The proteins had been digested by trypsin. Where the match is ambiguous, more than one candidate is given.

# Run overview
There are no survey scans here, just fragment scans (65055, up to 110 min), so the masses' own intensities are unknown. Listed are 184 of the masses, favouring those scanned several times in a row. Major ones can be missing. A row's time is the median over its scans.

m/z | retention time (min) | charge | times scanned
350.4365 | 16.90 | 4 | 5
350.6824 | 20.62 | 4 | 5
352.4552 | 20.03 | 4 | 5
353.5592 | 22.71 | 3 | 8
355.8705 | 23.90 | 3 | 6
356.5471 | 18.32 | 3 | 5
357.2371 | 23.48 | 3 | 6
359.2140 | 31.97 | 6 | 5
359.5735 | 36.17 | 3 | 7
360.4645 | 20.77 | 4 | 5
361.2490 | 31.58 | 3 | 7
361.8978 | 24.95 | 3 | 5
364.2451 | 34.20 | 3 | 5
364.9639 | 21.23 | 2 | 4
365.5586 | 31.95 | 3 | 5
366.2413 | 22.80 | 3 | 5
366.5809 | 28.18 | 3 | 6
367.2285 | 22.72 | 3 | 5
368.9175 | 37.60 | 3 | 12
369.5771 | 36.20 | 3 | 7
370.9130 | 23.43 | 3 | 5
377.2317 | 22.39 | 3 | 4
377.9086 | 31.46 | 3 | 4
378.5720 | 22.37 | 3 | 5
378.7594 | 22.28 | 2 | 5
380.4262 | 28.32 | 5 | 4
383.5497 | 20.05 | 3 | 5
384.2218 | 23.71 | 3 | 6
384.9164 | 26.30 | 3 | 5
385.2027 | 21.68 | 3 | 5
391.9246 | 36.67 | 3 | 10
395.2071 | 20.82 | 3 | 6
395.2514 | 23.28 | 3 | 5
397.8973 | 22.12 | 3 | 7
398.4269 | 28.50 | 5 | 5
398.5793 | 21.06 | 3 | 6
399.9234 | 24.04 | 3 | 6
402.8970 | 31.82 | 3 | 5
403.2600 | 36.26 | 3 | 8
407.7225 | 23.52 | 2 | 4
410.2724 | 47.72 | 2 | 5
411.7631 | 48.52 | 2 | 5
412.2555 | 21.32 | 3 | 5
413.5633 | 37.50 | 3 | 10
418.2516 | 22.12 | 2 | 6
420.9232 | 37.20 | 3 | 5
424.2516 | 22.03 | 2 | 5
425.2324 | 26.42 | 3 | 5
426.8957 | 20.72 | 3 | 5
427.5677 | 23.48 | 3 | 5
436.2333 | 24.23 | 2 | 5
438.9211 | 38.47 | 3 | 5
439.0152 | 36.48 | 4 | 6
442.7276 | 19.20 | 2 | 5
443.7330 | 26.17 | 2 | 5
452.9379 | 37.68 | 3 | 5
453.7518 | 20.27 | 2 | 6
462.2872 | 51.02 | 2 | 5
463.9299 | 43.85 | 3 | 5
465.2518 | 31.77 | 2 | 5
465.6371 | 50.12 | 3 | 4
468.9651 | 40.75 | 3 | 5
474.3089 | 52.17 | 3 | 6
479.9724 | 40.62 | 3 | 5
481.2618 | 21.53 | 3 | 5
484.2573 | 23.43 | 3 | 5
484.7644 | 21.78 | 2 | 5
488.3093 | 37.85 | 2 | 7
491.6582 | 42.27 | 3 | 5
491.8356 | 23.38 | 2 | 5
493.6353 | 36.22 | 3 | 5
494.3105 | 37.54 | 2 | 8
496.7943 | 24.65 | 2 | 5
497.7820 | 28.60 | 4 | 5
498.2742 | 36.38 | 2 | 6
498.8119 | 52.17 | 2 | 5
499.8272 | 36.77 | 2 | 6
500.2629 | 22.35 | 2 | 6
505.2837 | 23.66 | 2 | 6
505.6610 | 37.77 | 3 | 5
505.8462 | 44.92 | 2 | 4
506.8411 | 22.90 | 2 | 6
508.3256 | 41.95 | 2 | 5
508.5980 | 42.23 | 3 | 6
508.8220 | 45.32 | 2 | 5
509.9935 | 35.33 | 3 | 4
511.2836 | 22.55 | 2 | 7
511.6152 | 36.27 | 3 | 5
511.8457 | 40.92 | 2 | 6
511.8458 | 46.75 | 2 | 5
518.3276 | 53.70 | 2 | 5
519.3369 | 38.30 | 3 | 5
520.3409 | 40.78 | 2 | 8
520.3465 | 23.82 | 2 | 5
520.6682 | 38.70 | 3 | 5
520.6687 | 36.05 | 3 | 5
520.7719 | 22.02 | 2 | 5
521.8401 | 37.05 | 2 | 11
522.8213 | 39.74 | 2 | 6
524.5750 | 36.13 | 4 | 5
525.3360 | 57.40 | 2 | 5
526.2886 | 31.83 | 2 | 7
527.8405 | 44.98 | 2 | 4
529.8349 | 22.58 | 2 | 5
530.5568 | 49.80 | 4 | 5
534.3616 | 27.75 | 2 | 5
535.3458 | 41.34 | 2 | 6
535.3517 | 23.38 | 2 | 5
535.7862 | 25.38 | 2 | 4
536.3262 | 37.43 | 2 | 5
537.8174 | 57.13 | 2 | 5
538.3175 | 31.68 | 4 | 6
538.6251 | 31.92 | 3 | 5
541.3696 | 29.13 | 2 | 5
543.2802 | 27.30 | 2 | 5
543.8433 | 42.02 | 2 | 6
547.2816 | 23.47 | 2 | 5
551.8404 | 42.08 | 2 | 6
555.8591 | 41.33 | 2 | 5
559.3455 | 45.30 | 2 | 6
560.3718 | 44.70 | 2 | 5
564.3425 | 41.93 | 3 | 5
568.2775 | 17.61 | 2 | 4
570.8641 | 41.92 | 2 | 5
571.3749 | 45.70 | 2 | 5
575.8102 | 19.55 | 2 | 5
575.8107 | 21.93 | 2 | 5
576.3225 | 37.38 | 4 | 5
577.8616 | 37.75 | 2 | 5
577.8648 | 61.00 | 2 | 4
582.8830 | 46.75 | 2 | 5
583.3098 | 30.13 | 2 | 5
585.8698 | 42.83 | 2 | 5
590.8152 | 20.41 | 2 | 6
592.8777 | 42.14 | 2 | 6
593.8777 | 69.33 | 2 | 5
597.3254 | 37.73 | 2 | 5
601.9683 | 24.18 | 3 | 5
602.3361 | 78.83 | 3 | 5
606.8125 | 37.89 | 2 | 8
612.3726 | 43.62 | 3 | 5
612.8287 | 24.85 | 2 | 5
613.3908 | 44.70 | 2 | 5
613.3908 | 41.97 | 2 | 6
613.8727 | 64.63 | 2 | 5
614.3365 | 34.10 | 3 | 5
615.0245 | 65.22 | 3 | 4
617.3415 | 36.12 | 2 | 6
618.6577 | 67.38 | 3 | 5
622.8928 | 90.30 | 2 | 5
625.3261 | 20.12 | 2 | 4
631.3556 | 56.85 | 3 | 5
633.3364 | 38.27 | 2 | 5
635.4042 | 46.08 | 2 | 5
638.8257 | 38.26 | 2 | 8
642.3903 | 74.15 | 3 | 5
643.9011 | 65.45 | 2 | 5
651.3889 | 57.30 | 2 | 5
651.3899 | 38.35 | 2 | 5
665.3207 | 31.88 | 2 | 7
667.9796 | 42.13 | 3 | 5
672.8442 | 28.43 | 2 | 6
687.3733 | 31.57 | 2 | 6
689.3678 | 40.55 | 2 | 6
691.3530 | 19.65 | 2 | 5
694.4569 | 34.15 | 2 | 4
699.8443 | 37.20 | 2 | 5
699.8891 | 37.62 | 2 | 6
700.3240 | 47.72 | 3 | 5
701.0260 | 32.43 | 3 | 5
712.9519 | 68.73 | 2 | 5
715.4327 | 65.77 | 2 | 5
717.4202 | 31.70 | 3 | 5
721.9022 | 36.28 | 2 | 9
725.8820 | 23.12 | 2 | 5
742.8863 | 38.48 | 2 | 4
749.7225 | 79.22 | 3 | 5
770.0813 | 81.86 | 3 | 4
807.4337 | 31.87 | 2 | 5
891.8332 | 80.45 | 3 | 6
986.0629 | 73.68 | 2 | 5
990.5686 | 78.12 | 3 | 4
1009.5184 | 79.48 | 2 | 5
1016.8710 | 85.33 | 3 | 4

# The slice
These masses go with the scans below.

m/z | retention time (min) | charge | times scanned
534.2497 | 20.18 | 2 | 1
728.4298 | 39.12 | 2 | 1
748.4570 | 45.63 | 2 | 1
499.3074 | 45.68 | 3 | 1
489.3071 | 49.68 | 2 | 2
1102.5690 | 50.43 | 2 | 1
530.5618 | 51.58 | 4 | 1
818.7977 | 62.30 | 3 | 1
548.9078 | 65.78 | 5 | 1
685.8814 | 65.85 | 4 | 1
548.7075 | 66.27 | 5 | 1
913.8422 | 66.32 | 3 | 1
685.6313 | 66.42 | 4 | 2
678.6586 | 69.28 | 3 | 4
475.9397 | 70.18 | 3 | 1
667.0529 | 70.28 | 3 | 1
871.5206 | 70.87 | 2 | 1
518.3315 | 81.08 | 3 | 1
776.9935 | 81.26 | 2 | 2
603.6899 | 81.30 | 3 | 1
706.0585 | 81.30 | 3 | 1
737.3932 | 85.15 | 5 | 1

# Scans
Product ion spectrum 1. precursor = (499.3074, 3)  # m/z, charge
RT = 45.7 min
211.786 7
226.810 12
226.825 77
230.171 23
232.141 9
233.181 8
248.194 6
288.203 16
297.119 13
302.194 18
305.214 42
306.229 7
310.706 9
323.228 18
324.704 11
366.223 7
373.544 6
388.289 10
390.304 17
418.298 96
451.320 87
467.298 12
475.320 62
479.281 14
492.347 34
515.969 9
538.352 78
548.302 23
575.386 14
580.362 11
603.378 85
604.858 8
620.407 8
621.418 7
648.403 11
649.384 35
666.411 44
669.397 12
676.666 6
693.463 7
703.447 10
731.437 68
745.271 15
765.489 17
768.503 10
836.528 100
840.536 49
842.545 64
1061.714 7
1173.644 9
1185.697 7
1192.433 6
Peak annotations:
m/z 418.298: b1
m/z 451.320: y1
m/z 603.378: b3
m/z 538.352: y2
m/z 731.437: b4
m/z 475.320: b2
m/z 666.411: y3
m/z 305.214: tag ion
m/z 649.384: y3-NH3
m/z 390.304: a1
m/z 575.386: a3
m/z 324.704: y3-H2O^2
m/z 648.403: y3-H2O
m/z 703.447: a4
Proposed peptides:
1. (+304.21)-IGQQVQSK(+304.21) (99%)

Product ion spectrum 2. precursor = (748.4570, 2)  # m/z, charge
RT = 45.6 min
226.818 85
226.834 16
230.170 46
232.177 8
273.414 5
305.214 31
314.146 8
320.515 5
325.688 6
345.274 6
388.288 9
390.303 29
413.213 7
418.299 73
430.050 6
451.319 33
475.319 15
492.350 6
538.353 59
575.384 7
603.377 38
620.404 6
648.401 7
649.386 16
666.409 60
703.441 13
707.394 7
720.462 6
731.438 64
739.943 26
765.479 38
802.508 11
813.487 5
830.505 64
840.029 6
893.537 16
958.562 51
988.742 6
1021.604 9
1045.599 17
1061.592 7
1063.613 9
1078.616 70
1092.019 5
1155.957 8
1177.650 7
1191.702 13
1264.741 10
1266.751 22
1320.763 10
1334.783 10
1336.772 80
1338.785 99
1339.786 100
Same neutral mass as scan 1, in a different charge state and at about the same time. Recurring here: that scan's b1, b2, b3, b4, y1, y2 and y3.
Peak annotations:
m/z 418.299: b1
m/z 1078.616: y7
m/z 830.505: b5
m/z 731.438: b4
m/z 666.409: y3
m/z 538.353: y2
m/z 958.562: b6
m/z 765.479: y4
m/z 603.377: b3
m/z 451.319: y1
m/z 305.214: tag ion
m/z 390.303: a1
m/z 739.943: precursor-NH3^2
m/z 1045.599: b7
m/z 649.386: y3-NH3
m/z 893.537: y5
m/z 475.319: b2
m/z 703.441: a4
m/z 802.508: a5
m/z 1021.604: y6
m/z 314.146: internal-GQQ
m/z 575.384: a3
m/z 1061.592: y7-NH3
m/z 413.213: internal-GQQV
m/z 648.401: y3-H2O
m/z 813.487: b5-NH3
Proposed peptides:
1. (+304.21)-IGQQVQSK(+304.21) (99%)

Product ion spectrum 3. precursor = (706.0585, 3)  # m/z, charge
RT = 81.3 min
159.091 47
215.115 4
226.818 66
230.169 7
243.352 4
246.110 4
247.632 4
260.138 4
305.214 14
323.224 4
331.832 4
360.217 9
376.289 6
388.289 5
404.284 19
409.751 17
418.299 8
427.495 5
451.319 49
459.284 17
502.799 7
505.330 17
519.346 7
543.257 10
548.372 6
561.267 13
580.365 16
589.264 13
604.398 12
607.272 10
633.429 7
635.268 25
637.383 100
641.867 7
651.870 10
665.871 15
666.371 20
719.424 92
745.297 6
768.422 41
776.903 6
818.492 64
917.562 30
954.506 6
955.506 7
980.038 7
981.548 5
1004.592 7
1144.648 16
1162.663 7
Peak annotations:
m/z 637.383: y3
m/z 719.424: b4
m/z 818.492: b5
m/z 451.319: y1
m/z 159.091: immonium W
m/z 768.422: y4
m/z 917.562: b6
m/z 404.284: b1
m/z 505.330: b2
m/z 1144.648: b9-H2O
m/z 580.365: y2
m/z 305.214: tag ion
m/z 604.398: b3
m/z 1004.592: b7
m/z 1162.663: b9
m/z 955.506: y5 isotope
m/z 954.506: y5
m/z 376.289: a1
m/z 246.110: internal-SGT
Proposed peptides:
1. (+304.21)-VTVDVVSGTWMGEK(+304.21) (99%)

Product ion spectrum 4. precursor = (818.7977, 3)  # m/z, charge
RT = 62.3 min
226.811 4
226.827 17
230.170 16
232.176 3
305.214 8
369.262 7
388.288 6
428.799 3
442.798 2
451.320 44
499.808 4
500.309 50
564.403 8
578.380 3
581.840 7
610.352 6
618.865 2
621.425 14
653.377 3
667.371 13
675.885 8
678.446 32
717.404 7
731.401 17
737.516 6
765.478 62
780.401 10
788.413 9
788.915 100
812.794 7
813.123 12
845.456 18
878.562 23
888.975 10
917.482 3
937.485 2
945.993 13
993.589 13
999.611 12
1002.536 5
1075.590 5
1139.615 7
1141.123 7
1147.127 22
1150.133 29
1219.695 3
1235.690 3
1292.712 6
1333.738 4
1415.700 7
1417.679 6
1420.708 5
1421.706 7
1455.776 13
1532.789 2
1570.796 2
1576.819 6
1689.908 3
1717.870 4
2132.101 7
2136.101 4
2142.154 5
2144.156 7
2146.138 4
Peak annotations:
m/z 788.915: b8^2
m/z 765.478: y5
m/z 500.309: b3^2
m/z 451.320: y1
m/z 678.446: y4
m/z 878.562: y6
m/z 845.456: b9^2
m/z 731.401: b7^2
m/z 621.425: y3
m/z 667.371: b6^2
m/z 1455.776: y11
m/z 993.589: y7
m/z 945.993: b12^2
m/z 999.611: b3
m/z 813.123: precursor-NH3^3
m/z 780.401: b8-NH3^2
m/z 888.975: b10^2
m/z 305.214: tag ion
m/z 564.403: y2
m/z 812.794: precursor-H2O^3
m/z 369.262: b1^2
m/z 581.840: b4^2
m/z 737.516: b1
m/z 1576.819: b8
m/z 610.352: b5^2
m/z 1292.712: y10
m/z 1002.536: b13^2
m/z 1717.870: y13
m/z 1333.738: b6
m/z 1689.908: b9
m/z 917.482: b11^2
m/z 1235.690: y9
m/z 1219.695: b5
m/z 1570.796: y12
m/z 937.485: b12-NH3^2
m/z 442.798: b2^2
Proposed peptides:
1. (+304.21)-K(+304.21)FDYGNQDISGGIK(+304.21) (99%)

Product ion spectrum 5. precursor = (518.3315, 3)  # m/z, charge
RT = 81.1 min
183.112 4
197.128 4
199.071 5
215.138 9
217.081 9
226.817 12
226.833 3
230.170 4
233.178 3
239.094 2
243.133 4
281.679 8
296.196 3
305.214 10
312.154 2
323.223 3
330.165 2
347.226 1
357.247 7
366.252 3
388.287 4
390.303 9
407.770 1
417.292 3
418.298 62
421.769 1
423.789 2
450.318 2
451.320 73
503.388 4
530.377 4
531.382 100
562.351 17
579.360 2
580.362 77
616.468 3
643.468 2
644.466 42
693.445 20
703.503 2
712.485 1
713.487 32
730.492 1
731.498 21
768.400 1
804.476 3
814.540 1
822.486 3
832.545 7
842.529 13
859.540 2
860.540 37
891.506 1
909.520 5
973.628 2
Peak annotations:
m/z 531.382: b2
m/z 580.362: y2
m/z 451.320: y1
m/z 418.298: b1
m/z 644.466: b3
m/z 860.540: b5
m/z 713.487: b4-H2O
m/z 731.498: b4
m/z 693.445: y3
m/z 562.351: y2-H2O
m/z 842.529: b5-H2O
m/z 305.214: tag ion
m/z 390.303: a1
m/z 217.081: internal-SE
m/z 215.138: internal-EL-CO
m/z 281.679: y2-H2O^2
m/z 832.545: a5
m/z 199.071: internal-SE-H2O
m/z 909.520: y5
m/z 243.133: internal-EL
m/z 503.388: a2
m/z 804.476: y4-H2O
m/z 616.468: a3
m/z 822.486: y4
m/z 312.154: internal-ISE-H2O
m/z 973.628: b6
m/z 330.165: internal-ISE
m/z 703.503: a4
m/z 347.226: y3^2
m/z 891.506: y5-H2O
Proposed peptides:
1. (+304.21)-IIISELEK(+304.21) (99%)

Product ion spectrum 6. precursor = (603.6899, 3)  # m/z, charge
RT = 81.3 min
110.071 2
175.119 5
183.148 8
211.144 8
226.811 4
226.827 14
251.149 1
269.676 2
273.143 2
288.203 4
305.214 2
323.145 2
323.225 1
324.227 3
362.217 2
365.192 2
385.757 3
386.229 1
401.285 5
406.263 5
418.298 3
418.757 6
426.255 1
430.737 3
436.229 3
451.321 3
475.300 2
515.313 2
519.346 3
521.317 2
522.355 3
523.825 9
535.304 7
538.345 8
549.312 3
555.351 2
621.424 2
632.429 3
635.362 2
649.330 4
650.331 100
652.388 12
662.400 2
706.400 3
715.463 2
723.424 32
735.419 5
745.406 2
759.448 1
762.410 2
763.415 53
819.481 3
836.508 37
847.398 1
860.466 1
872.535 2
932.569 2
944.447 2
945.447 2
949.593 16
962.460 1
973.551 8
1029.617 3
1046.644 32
Peak annotations:
m/z 650.331: b3
m/z 763.415: b4
m/z 836.508: y7
m/z 723.424: y6
m/z 1046.644: y9
m/z 949.593: y8
m/z 652.388: y5
m/z 523.825: y9^2
m/z 211.144: internal-IP
m/z 973.551: b6
m/z 183.148: internal-IP-CO
m/z 538.345: y4
m/z 535.304: b2
m/z 418.757: y7^2
m/z 735.419: a4
m/z 406.263: b1
m/z 401.285: y3
m/z 175.119: y1
m/z 288.203: y2
m/z 436.229: internal-LANH
m/z 819.481: y7-NH3
m/z 324.227: internal-IPL
m/z 706.400: y6-NH3
m/z 1029.617: y9-NH3
m/z 362.217: y6^2
m/z 521.317: y4-NH3
m/z 305.214: tag ion
m/z 475.300: y8^2
m/z 110.071: immonium H
m/z 365.192: internal-NHL
m/z 515.313: y9-NH3^2
m/z 745.406: b4-H2O
m/z 323.145: internal-ANH
m/z 635.362: y5-NH3
m/z 269.676: y4^2
m/z 932.569: y8-NH3
m/z 860.466: b5
m/z 251.149: internal-HL
Proposed peptides:
1. (+304.21)-TEDIPLLANHLLR (99%)

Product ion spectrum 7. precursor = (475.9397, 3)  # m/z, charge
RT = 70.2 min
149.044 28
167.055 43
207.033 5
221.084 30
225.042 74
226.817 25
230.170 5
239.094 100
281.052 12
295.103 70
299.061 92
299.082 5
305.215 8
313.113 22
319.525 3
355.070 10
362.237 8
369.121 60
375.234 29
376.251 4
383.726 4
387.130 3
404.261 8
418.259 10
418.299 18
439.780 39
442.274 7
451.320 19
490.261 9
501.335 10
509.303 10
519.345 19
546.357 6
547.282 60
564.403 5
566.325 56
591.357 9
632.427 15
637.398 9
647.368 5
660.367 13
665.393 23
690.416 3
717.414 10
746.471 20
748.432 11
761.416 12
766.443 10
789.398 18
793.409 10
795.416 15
Peak annotations:
m/z 547.282: y5
m/z 566.325: b3
m/z 375.234: y3
m/z 665.393: b4
m/z 660.367: y6
m/z 761.416: y7
m/z 748.432: b5-H2O
m/z 509.303: b2
m/z 766.443: b5
m/z 490.261: y4
m/z 637.398: a4
m/z 362.237: b1
m/z 305.215: tag ion
Proposed peptides:
1. (+304.21)-GFGVTLGN(+0.98)SLR (99%)

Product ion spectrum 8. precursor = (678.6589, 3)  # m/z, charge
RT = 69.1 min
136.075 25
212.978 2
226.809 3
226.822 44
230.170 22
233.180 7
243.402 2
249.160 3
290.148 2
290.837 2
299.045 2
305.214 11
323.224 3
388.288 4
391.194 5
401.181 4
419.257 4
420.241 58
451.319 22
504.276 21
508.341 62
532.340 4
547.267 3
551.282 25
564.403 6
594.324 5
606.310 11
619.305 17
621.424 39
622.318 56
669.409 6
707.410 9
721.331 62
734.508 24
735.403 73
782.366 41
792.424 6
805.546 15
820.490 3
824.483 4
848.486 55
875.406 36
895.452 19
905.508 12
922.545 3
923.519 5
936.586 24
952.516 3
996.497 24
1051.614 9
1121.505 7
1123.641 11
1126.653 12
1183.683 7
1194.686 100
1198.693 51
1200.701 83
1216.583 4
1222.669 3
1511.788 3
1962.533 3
Peak annotations:
m/z 721.331: b4
m/z 420.241: b1
m/z 782.366: y6
m/z 875.406: b6
m/z 136.075: immonium Y
m/z 996.497: y8
m/z 504.276: y4
m/z 895.452: y7
m/z 619.305: y5
m/z 305.214: tag ion
m/z 606.310: b3
m/z 1121.505: b8-H2O
m/z 391.194: y3
m/z 1216.583: y10
Proposed peptides:
1. (+304.21)-DGEDPGYTLYDLSER (99%)
Probably mixed in: (+304.21)-DMALLGK(+304.21), 2+, precursor 678.41. Ions: y1 451.319, y2 508.341, b2 551.282, y3 621.424, b3 622.318, y4 734.508, b4 735.403, y5 805.546, b5 848.486, b6 905.508, y6 936.586

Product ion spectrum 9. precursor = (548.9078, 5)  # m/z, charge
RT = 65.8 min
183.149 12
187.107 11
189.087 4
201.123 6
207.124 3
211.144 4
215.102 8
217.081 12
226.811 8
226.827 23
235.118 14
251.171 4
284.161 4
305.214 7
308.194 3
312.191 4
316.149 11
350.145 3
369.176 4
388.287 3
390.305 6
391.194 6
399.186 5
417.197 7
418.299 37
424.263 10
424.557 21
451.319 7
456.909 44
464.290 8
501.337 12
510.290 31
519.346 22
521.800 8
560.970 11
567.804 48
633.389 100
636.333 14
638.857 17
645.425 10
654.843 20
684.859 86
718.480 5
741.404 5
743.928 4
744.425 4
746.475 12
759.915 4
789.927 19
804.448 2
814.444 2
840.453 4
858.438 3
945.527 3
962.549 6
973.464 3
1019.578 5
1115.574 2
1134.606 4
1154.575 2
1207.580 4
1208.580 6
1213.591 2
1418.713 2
Peak annotations:
m/z 633.389: b3
m/z 418.299: b1
m/z 519.346: b2
m/z 501.337: b2-H2O
m/z 746.475: b4
m/z 316.149: internal-TDV
m/z 645.425: y3
m/z 417.197: internal-TDVT
m/z 451.319: y1
m/z 305.214: tag ion
m/z 390.305: a1
m/z 962.549: b6
m/z 718.480: a4
m/z 312.191: internal-TPI
m/z 350.145: internal-PHN(+0.98)
m/z 945.527: b6-NH3
Proposed peptides:
1. (+304.21)-ITNITDVTPIPHN(+0.98)GC(+57.02)RPPK(+304.21) selected as M+1 (65%)
2. anything else (35%)

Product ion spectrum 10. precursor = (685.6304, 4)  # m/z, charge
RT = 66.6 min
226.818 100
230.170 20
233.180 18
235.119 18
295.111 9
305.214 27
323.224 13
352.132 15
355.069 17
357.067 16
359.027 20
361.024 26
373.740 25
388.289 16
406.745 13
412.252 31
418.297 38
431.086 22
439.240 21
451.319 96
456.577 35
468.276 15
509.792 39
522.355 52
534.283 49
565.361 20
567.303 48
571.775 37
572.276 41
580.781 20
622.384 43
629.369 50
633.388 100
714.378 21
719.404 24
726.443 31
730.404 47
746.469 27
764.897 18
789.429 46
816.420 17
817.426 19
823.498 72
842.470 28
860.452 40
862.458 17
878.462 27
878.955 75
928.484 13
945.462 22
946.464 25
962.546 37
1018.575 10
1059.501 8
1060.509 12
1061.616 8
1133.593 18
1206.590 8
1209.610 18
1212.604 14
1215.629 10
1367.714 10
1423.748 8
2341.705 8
Peak annotations:
m/z 633.388: b3
m/z 451.319: y1
m/z 567.303: y7^2
m/z 789.429: y11^2
m/z 509.792: y6^2
m/z 418.297: b1
m/z 962.546: b6
m/z 456.577: y9^3
m/z 305.214: tag ion
m/z 746.469: b4
m/z 1133.593: y7
m/z 1367.714: y9
m/z 1018.575: y6
m/z 1061.616: b7
Proposed peptides:
1. (+304.21)-ITNITDVTPIPHN(+0.98)GC(+57.02)RPPK(+304.21) (99%)

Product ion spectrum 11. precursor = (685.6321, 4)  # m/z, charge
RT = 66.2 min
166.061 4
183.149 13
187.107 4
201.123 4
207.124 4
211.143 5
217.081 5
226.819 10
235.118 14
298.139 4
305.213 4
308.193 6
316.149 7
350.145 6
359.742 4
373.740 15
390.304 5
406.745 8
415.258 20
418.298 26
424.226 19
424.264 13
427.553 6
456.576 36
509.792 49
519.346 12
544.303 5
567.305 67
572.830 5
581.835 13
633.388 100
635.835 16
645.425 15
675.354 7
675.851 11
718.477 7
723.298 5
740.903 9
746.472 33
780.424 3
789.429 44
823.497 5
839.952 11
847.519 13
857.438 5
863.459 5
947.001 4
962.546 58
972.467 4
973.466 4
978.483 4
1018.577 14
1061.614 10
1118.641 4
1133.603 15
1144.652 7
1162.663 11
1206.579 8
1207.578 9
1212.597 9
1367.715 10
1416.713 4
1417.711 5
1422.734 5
Same precursor as scan 10 and at about the same time. Recurring here: that scan's b7, y6, y6^2, y7, y7^2, y9, y9^3 and y11^2.
Peak annotations:
m/z 633.388: b3
m/z 567.305: y7^2
m/z 962.546: b6
m/z 509.792: y6^2
m/z 789.429: y11^2
m/z 456.576: y9^3
m/z 746.472: b4
m/z 418.298: b1
m/z 424.226: y8^3
m/z 635.835: y8^2
m/z 645.425: y3
m/z 1133.603: y7
m/z 1018.577: y6
m/z 235.118: internal-PH
m/z 183.149: internal-PI-CO
m/z 847.519: b5
m/z 519.346: b2
m/z 1162.663: b8
m/z 675.851: y9-NH3^2
m/z 839.952: y12^2
m/z 1367.715: y9
m/z 1061.614: b7
m/z 740.903: y10^2
m/z 316.149: internal-TDV
m/z 718.477: a4
m/z 1144.652: b8-H2O
m/z 350.145: internal-PHN(+0.98)
m/z 211.143: internal-PI
m/z 217.081: internal-TD
m/z 723.298: internal-PHN(+0.98)GC(+57.02)R
m/z 390.304: a1
m/z 207.124: internal-PH-CO
m/z 947.001: y14^2
m/z 201.123: internal-VT
m/z 305.213: tag ion
m/z 298.139: internal-TDV-H2O
Proposed peptides:
1. (+304.21)-ITNITDVTPIPHN(+0.98)GC(+57.02)RPPK(+304.21) (99%)

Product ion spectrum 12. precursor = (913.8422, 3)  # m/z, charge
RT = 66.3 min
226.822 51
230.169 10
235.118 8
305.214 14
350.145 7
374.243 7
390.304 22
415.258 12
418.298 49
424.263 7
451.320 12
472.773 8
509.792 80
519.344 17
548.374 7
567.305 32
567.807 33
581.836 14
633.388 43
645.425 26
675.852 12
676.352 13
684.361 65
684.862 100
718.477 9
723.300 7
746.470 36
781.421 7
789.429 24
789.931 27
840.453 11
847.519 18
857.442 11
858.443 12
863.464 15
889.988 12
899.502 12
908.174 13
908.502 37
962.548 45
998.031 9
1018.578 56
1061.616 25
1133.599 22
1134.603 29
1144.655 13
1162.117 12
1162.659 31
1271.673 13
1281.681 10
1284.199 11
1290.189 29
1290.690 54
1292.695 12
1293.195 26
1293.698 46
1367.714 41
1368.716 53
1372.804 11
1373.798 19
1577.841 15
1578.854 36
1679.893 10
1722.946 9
Same neutral mass as scan 11, at another charge and at about the same time. The peaks in common include that scan's b8, y3, y6, y6^2, y7, y7^2, y9 and y11^2.
Peak annotations:
m/z 684.862: y9^2 isotope
m/z 509.792: y6^2
m/z 684.361: y9^2
m/z 1018.578: y6
m/z 1368.716: y9 isotope
m/z 418.298: b1
m/z 962.548: b6
m/z 633.388: b3
m/z 1367.714: y9
m/z 908.502: precursor-NH3^3 isotope
m/z 746.470: b4
m/z 567.807: y7^2 isotope
m/z 567.305: y7^2
m/z 1162.659: b8
m/z 1134.603: y7 isotope
m/z 789.931: y11^2 isotope
m/z 645.425: y3
m/z 1061.616: b7
m/z 789.429: y11^2
m/z 390.304: a1
m/z 1133.599: y7
m/z 847.519: b5
m/z 519.344: b2
m/z 1577.841: y11
m/z 305.214: tag ion
m/z 676.352: y9-NH3^2 isotope
m/z 1144.655: b8-H2O
m/z 908.174: precursor-NH3^3
m/z 675.852: y9-NH3^2
m/z 889.988: b14^2
m/z 451.320: y1
m/z 1372.804: b10
m/z 718.477: a4
m/z 472.773: y5-NH3^2
m/z 235.118: internal-PH
m/z 723.300: internal-PHN(+0.98)GC(+57.02)R
m/z 350.145: internal-PHN(+0.98)
m/z 548.374: y2
Proposed peptides:
1. (+304.21)-ITNITDVTPIPHN(+0.98)GC(+57.02)RPPK(+304.21) (99%)

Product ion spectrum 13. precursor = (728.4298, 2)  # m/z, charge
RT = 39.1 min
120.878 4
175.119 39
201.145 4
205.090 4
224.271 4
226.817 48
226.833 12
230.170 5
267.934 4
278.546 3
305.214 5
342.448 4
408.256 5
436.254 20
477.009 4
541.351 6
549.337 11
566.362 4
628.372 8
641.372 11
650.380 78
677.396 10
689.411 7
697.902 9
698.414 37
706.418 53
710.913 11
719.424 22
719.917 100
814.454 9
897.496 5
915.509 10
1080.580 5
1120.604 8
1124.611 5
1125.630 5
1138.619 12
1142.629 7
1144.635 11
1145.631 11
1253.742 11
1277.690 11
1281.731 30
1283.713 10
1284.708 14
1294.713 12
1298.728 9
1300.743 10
Peak annotations:
m/z 719.917: precursor-NH3^2
m/z 175.119: y1
m/z 1281.731: b8
m/z 719.424: precursor-H2O^2
m/z 436.254: b1
m/z 1253.742: a8
m/z 641.372: b8^2
m/z 549.337: b2
m/z 677.396: b3
m/z 915.509: b5
m/z 814.454: b4
m/z 541.351: y4
m/z 305.214: tag ion
m/z 897.496: b5-H2O
m/z 1125.630: b7
m/z 408.256: a1
Proposed peptides:
1. (+304.21)-MLQHTPIRR (99%)

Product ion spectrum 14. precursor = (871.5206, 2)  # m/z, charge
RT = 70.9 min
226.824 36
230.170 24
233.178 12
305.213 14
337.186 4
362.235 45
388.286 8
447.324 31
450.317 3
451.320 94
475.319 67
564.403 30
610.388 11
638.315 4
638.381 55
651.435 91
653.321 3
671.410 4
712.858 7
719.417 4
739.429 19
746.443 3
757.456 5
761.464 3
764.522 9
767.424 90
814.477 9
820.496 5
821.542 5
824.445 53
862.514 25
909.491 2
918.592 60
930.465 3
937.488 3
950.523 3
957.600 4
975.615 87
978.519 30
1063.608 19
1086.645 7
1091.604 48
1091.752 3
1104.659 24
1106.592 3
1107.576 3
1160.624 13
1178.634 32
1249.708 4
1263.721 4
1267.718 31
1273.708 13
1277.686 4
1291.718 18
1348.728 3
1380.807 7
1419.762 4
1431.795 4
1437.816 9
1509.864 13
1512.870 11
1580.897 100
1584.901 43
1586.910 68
Peak annotations:
m/z 451.320: y1
m/z 651.435: y3
m/z 767.424: b4
m/z 975.615: y7
m/z 475.319: b2
m/z 918.592: y6
m/z 638.381: b3
m/z 824.445: b5
m/z 1091.604: b8
m/z 362.235: b1
m/z 1178.634: b9
m/z 447.324: a2
m/z 1267.718: y9
m/z 564.403: y2
m/z 978.519: b7
m/z 862.514: precursor-H2O^2
m/z 1104.659: y8
m/z 739.429: a4
m/z 1063.608: a8
m/z 1291.718: b10
m/z 305.213: tag ion
m/z 1273.708: b10-H2O
m/z 1160.624: b9-H2O
m/z 610.388: a3
m/z 764.522: y4
m/z 1086.645: y8-H2O
m/z 1380.807: y10
m/z 821.542: y5
m/z 957.600: y7-H2O
m/z 1263.721: a10
m/z 1249.708: y9-H2O
m/z 950.523: a7
Proposed peptides:
1. (+304.21)-GIYEGPGISIK(+304.21) (99%)

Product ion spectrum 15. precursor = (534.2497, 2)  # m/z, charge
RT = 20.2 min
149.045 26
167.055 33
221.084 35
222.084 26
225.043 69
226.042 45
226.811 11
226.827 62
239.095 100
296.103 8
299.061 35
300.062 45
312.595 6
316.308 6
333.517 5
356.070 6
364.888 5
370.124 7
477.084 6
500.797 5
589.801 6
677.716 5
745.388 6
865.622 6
Peak annotations: no ion series assigned
Proposed peptides: unknown

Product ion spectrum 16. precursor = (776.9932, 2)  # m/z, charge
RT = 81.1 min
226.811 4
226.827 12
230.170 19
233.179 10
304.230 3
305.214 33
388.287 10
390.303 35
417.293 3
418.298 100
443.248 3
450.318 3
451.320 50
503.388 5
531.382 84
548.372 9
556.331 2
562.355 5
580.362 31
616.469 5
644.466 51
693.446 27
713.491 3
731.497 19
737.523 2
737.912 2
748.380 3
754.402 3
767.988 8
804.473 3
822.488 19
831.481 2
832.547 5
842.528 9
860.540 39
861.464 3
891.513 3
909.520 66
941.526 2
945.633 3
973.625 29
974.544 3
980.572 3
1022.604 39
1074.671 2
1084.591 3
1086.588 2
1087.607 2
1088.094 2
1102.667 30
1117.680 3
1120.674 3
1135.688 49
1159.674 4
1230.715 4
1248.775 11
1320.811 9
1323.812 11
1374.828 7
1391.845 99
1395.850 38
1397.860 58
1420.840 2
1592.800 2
The same neutral mass as scan 5, in a different charge state and at about the same time. The peaks in common include scan 5's b4, b5, b6, y1, y2, y3, y4 and y5.
Peak annotations:
m/z 418.298: b1
m/z 531.382: b2
m/z 909.520: y5
m/z 644.466: b3
m/z 451.320: y1
m/z 1135.688: y7
m/z 1022.604: y6
m/z 860.540: b5
m/z 390.303: a1
m/z 305.214: tag ion
m/z 580.362: y2
m/z 1102.667: b7
m/z 973.625: b6
m/z 693.446: y3
m/z 822.488: y4
m/z 731.497: b4
m/z 842.528: b5-H2O
m/z 767.988: precursor-H2O^2
m/z 503.388: a2
m/z 616.469: a3
m/z 832.547: a5
m/z 562.355: y2-H2O
m/z 945.633: a6
m/z 443.248: internal-IISE
m/z 1117.680: y7-H2O
m/z 804.473: y4-H2O
m/z 713.491: b4-H2O
m/z 891.513: y5-H2O
m/z 1074.671: a7
Proposed peptides:
1. (+304.21)-IIISELEK(+304.21) (99%)

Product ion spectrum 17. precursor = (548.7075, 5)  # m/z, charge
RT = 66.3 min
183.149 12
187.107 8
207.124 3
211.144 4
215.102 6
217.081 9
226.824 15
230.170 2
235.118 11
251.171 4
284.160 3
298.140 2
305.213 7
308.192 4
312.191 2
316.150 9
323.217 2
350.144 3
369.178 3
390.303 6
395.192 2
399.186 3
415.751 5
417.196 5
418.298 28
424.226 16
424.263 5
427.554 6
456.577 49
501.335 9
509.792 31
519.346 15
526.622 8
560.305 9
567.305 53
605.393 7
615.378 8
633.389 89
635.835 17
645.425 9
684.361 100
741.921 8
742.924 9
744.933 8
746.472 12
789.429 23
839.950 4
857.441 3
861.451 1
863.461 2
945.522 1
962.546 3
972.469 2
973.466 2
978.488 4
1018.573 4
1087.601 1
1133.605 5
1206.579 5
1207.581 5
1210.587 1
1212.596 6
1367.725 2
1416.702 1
Same neutral mass as scan 11, at another charge and at about the same time. The peaks in common include that scan's y7, y7^2, y8^2, y8^3, y9, y9^3, y11^2 and y12^2.
Peak annotations:
m/z 684.361: y9^2
m/z 633.389: b3
m/z 567.305: y7^2
m/z 456.577: y9^3
m/z 509.792: y6^2
m/z 418.298: b1
m/z 789.429: y11^2
m/z 635.835: y8^2
m/z 424.226: y8^3
m/z 519.346: b2
m/z 746.472: b4
m/z 183.149: internal-PI-CO
m/z 235.118: internal-PH
m/z 560.305: y12^3
m/z 501.335: b2-H2O
m/z 316.150: internal-TDV
m/z 645.425: y3
m/z 217.081: internal-TD
m/z 526.622: y11^3
m/z 615.378: b3-H2O
m/z 187.107: internal-DV-CO
m/z 605.393: a3
m/z 305.213: tag ion
m/z 390.303: a1
m/z 215.102: internal-DV
m/z 417.196: internal-TDVT
m/z 1133.605: y7
m/z 839.950: y12^2
m/z 1018.573: y6
m/z 211.144: internal-PI
m/z 350.144: internal-PHN(+0.98)
m/z 207.124: internal-PH-CO
m/z 962.546: b6
m/z 312.191: internal-TPI
m/z 298.140: internal-TDV-H2O
m/z 323.217: y3^2
m/z 1367.725: y9
m/z 945.522: b6-NH3
Proposed peptides:
1. (+304.21)-ITNITDVTPIPHN(+0.98)GC(+57.02)RPPK(+304.21) (99%)

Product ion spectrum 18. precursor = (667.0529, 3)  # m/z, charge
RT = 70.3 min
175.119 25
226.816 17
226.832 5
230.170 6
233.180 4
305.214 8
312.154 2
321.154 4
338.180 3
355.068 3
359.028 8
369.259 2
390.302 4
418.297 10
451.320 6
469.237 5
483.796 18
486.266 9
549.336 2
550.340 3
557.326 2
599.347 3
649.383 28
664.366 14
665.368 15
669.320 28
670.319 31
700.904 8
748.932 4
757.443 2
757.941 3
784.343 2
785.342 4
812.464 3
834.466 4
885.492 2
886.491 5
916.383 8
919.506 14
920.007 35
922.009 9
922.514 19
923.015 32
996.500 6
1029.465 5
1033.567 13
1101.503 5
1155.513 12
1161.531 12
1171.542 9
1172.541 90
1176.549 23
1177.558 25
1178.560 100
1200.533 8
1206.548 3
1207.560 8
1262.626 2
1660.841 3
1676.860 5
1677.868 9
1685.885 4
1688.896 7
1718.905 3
Peak annotations:
m/z 175.119: y1
m/z 483.796: b3^2
m/z 1033.567: y9
m/z 486.266: y4
m/z 305.214: tag ion
m/z 700.904: b7^2
m/z 469.237: y4-NH3
m/z 886.491: y8
m/z 748.932: b8-NH3^2
m/z 757.941: b8^2 isotope
m/z 599.347: y5
m/z 757.443: b8^2
m/z 557.326: b4^2
m/z 1262.626: y11
m/z 369.259: b1^2
Proposed peptides:
1. (+304.21)-K(+304.21)NDFSISLPVDR (90%)

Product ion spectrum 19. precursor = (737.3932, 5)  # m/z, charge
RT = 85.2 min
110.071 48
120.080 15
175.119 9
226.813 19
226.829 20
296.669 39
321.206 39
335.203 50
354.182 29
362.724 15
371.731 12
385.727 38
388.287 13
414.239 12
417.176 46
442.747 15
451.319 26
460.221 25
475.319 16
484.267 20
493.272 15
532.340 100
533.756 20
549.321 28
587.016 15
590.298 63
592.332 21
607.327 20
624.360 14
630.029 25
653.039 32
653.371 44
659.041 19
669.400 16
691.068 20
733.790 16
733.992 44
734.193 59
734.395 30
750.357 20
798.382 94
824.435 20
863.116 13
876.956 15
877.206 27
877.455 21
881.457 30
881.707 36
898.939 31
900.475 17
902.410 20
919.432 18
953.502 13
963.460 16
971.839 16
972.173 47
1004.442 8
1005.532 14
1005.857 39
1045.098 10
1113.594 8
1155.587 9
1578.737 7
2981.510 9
Peak annotations:
m/z 532.340: b3
m/z 798.382: y13^2
m/z 590.298: y9^2
m/z 734.193: precursor-NH3^5 isotope
m/z 335.203: b4^2
m/z 110.071: immonium H
m/z 972.173: y23^3 isotope
m/z 417.176: internal-PGFD
m/z 733.992: precursor-NH3^5
m/z 296.669: y4^2
m/z 385.727: b5^2
m/z 734.395: precursor-NH3^5 2nd isotope
m/z 354.182: y5^2
m/z 549.321: b11^3
m/z 460.221: y7^2
m/z 630.029: b13^3
m/z 592.332: y4
m/z 902.410: y7-NH3
m/z 607.327: b10^2
m/z 533.756: y8^2
m/z 484.267: b8-H2O^2
m/z 659.041: b14^3
m/z 919.432: y7
m/z 669.400: b4
m/z 475.319: b2
m/z 971.839: y23^3
m/z 733.790: precursor-H2O^5
m/z 493.272: b8^2
m/z 587.016: b12^3
m/z 120.080: immonium F
m/z 442.747: b7^2
m/z 414.239: b6^2
m/z 175.119: y1
m/z 1578.737: y13-NH3
Proposed peptides:
1. (+304.21)-GLGHTGGTLDK(+304.21)LESIPGFDIFPDDNRFR (99%)

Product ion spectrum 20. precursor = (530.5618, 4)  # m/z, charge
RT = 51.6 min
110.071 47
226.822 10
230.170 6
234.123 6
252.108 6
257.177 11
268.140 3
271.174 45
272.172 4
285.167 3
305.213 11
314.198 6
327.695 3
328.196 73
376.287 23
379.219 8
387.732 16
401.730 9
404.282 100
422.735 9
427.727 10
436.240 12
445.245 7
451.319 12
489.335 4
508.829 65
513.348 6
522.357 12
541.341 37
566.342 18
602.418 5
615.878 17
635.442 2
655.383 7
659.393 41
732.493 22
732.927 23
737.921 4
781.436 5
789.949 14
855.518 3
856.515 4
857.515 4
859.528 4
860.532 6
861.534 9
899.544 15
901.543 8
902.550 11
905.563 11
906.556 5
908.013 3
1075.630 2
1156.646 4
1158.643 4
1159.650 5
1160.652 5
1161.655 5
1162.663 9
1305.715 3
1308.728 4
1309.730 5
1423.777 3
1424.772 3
Peak annotations:
m/z 404.282: b1
m/z 328.196: b3^2
m/z 508.829: y6^2
m/z 110.071: immonium H
m/z 271.174: b2^2
m/z 659.393: y9^2
m/z 541.341: b2
m/z 732.927: y10^2
m/z 376.287: a1
m/z 732.493: y4
m/z 566.342: y7^2
m/z 615.878: y8^2
m/z 789.949: y11^2
m/z 451.319: y1
m/z 436.240: b5-H2O^2
m/z 522.357: y2
m/z 305.213: tag ion
m/z 401.730: b4^2
m/z 445.245: b5^2
m/z 655.383: b3
m/z 513.348: a2
m/z 252.108: internal-HN
m/z 781.436: y11-NH3^2
m/z 285.167: internal-QR
m/z 635.442: y3
Proposed peptides:
1. (+304.21)-VHNFSVDQRPIAK(+304.21) (99%)

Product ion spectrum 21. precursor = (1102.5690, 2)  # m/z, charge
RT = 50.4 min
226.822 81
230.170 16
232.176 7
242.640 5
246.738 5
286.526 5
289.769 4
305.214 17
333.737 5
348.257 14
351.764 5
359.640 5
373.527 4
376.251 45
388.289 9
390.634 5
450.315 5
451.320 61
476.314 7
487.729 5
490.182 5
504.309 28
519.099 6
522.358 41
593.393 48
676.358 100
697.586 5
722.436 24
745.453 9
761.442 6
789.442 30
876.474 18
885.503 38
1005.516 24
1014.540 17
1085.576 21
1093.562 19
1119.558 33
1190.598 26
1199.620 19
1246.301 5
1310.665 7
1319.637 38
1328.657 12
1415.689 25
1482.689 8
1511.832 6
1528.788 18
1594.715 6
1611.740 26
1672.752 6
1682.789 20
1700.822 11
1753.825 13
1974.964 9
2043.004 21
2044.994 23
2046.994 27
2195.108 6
Peak annotations:
m/z 676.358: b4
m/z 451.320: y1
m/z 593.393: y3
m/z 376.251: b1
m/z 522.358: y2
m/z 1319.637: b10
m/z 885.503: y5
m/z 1119.558: b8
m/z 789.442: b5
m/z 504.309: b2
m/z 1190.598: b9
m/z 1611.740: b12
m/z 1415.689: y10
m/z 722.436: y4
m/z 1005.516: b7
m/z 1085.576: y7
m/z 1682.789: b13
m/z 1093.562: precursor-H2O^2
m/z 1199.620: y8
m/z 1528.788: y11
m/z 876.474: b6
m/z 1014.540: y6
m/z 305.214: tag ion
m/z 348.257: a1
m/z 1753.825: b14
m/z 1328.657: y9
m/z 1700.822: y13
m/z 1482.689: b11
m/z 476.314: a2
m/z 1310.665: y9-H2O
m/z 1594.715: b12-NH3
m/z 761.442: a5
Proposed peptides:
1. (+304.21)-AQGDISENAEYEAAK(+304.21) (99%)

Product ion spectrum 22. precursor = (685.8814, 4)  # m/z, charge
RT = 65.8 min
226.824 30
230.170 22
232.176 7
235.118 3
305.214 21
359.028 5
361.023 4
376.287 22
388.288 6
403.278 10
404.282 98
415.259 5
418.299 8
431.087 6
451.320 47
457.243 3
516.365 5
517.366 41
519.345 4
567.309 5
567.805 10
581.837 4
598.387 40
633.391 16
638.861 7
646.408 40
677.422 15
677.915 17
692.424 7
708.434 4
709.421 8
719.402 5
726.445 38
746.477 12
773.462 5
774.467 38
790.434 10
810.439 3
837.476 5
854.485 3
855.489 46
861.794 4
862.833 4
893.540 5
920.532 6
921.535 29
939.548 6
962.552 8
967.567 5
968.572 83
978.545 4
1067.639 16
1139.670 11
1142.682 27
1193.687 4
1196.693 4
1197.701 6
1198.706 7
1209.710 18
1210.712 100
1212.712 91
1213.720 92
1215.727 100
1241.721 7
Peak annotations: no ion series assigned
Proposed peptides: no peptide assigned

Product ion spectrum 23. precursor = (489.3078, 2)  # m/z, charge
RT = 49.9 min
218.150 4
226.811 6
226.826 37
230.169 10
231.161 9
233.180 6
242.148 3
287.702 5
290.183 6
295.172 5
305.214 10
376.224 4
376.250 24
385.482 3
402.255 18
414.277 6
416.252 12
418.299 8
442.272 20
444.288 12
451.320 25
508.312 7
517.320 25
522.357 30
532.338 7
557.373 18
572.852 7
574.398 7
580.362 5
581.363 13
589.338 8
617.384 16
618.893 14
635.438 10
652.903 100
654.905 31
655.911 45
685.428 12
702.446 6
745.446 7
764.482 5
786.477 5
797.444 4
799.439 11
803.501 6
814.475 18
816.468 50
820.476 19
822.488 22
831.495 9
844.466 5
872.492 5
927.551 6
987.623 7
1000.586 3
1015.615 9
Peak annotations: no ion series assigned
Proposed peptides: none found

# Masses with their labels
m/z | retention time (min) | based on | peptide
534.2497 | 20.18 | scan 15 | unknown
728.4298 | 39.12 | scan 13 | (+304.21)-MLQHTPIRR
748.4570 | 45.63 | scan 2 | (+304.21)-IGQQVQSK(+304.21)
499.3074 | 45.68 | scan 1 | (+304.21)-IGQQVQSK(+304.21)
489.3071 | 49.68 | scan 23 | unknown
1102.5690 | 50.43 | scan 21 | (+304.21)-AQGDISENAEYEAAK(+304.21)
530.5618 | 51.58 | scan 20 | (+304.21)-VHNFSVDQRPIAK(+304.21)
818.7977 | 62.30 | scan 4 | (+304.21)-K(+304.21)FDYGNQDISGGIK(+304.21)
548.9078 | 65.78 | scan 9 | (+304.21)-ITNITDVTPIPHN(+0.98)GC(+57.02)RPPK(+304.21) selected as M+1 (uncertain)
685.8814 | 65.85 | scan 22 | unknown
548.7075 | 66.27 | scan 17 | (+304.21)-ITNITDVTPIPHN(+0.98)GC(+57.02)RPPK(+304.21)
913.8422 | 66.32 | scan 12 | (+304.21)-ITNITDVTPIPHN(+0.98)GC(+57.02)RPPK(+304.21)
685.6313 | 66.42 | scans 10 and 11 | (+304.21)-ITNITDVTPIPHN(+0.98)GC(+57.02)RPPK(+304.21)
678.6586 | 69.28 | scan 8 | (+304.21)-DGEDPGYTLYDLSER
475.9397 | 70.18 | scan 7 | (+304.21)-GFGVTLGN(+0.98)SLR
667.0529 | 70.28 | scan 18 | (+304.21)-K(+304.21)NDFSISLPVDR
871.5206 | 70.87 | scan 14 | (+304.21)-GIYEGPGISIK(+304.21)
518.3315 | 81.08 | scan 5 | (+304.21)-IIISELEK(+304.21)
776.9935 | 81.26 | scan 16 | (+304.21)-IIISELEK(+304.21)
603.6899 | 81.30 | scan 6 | (+304.21)-TEDIPLLANHLLR
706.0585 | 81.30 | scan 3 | (+304.21)-VTVDVVSGTWMGEK(+304.21)
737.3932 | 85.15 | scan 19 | (+304.21)-GLGHTGGTLDK(+304.21)LESIPGFDIFPDDNRFR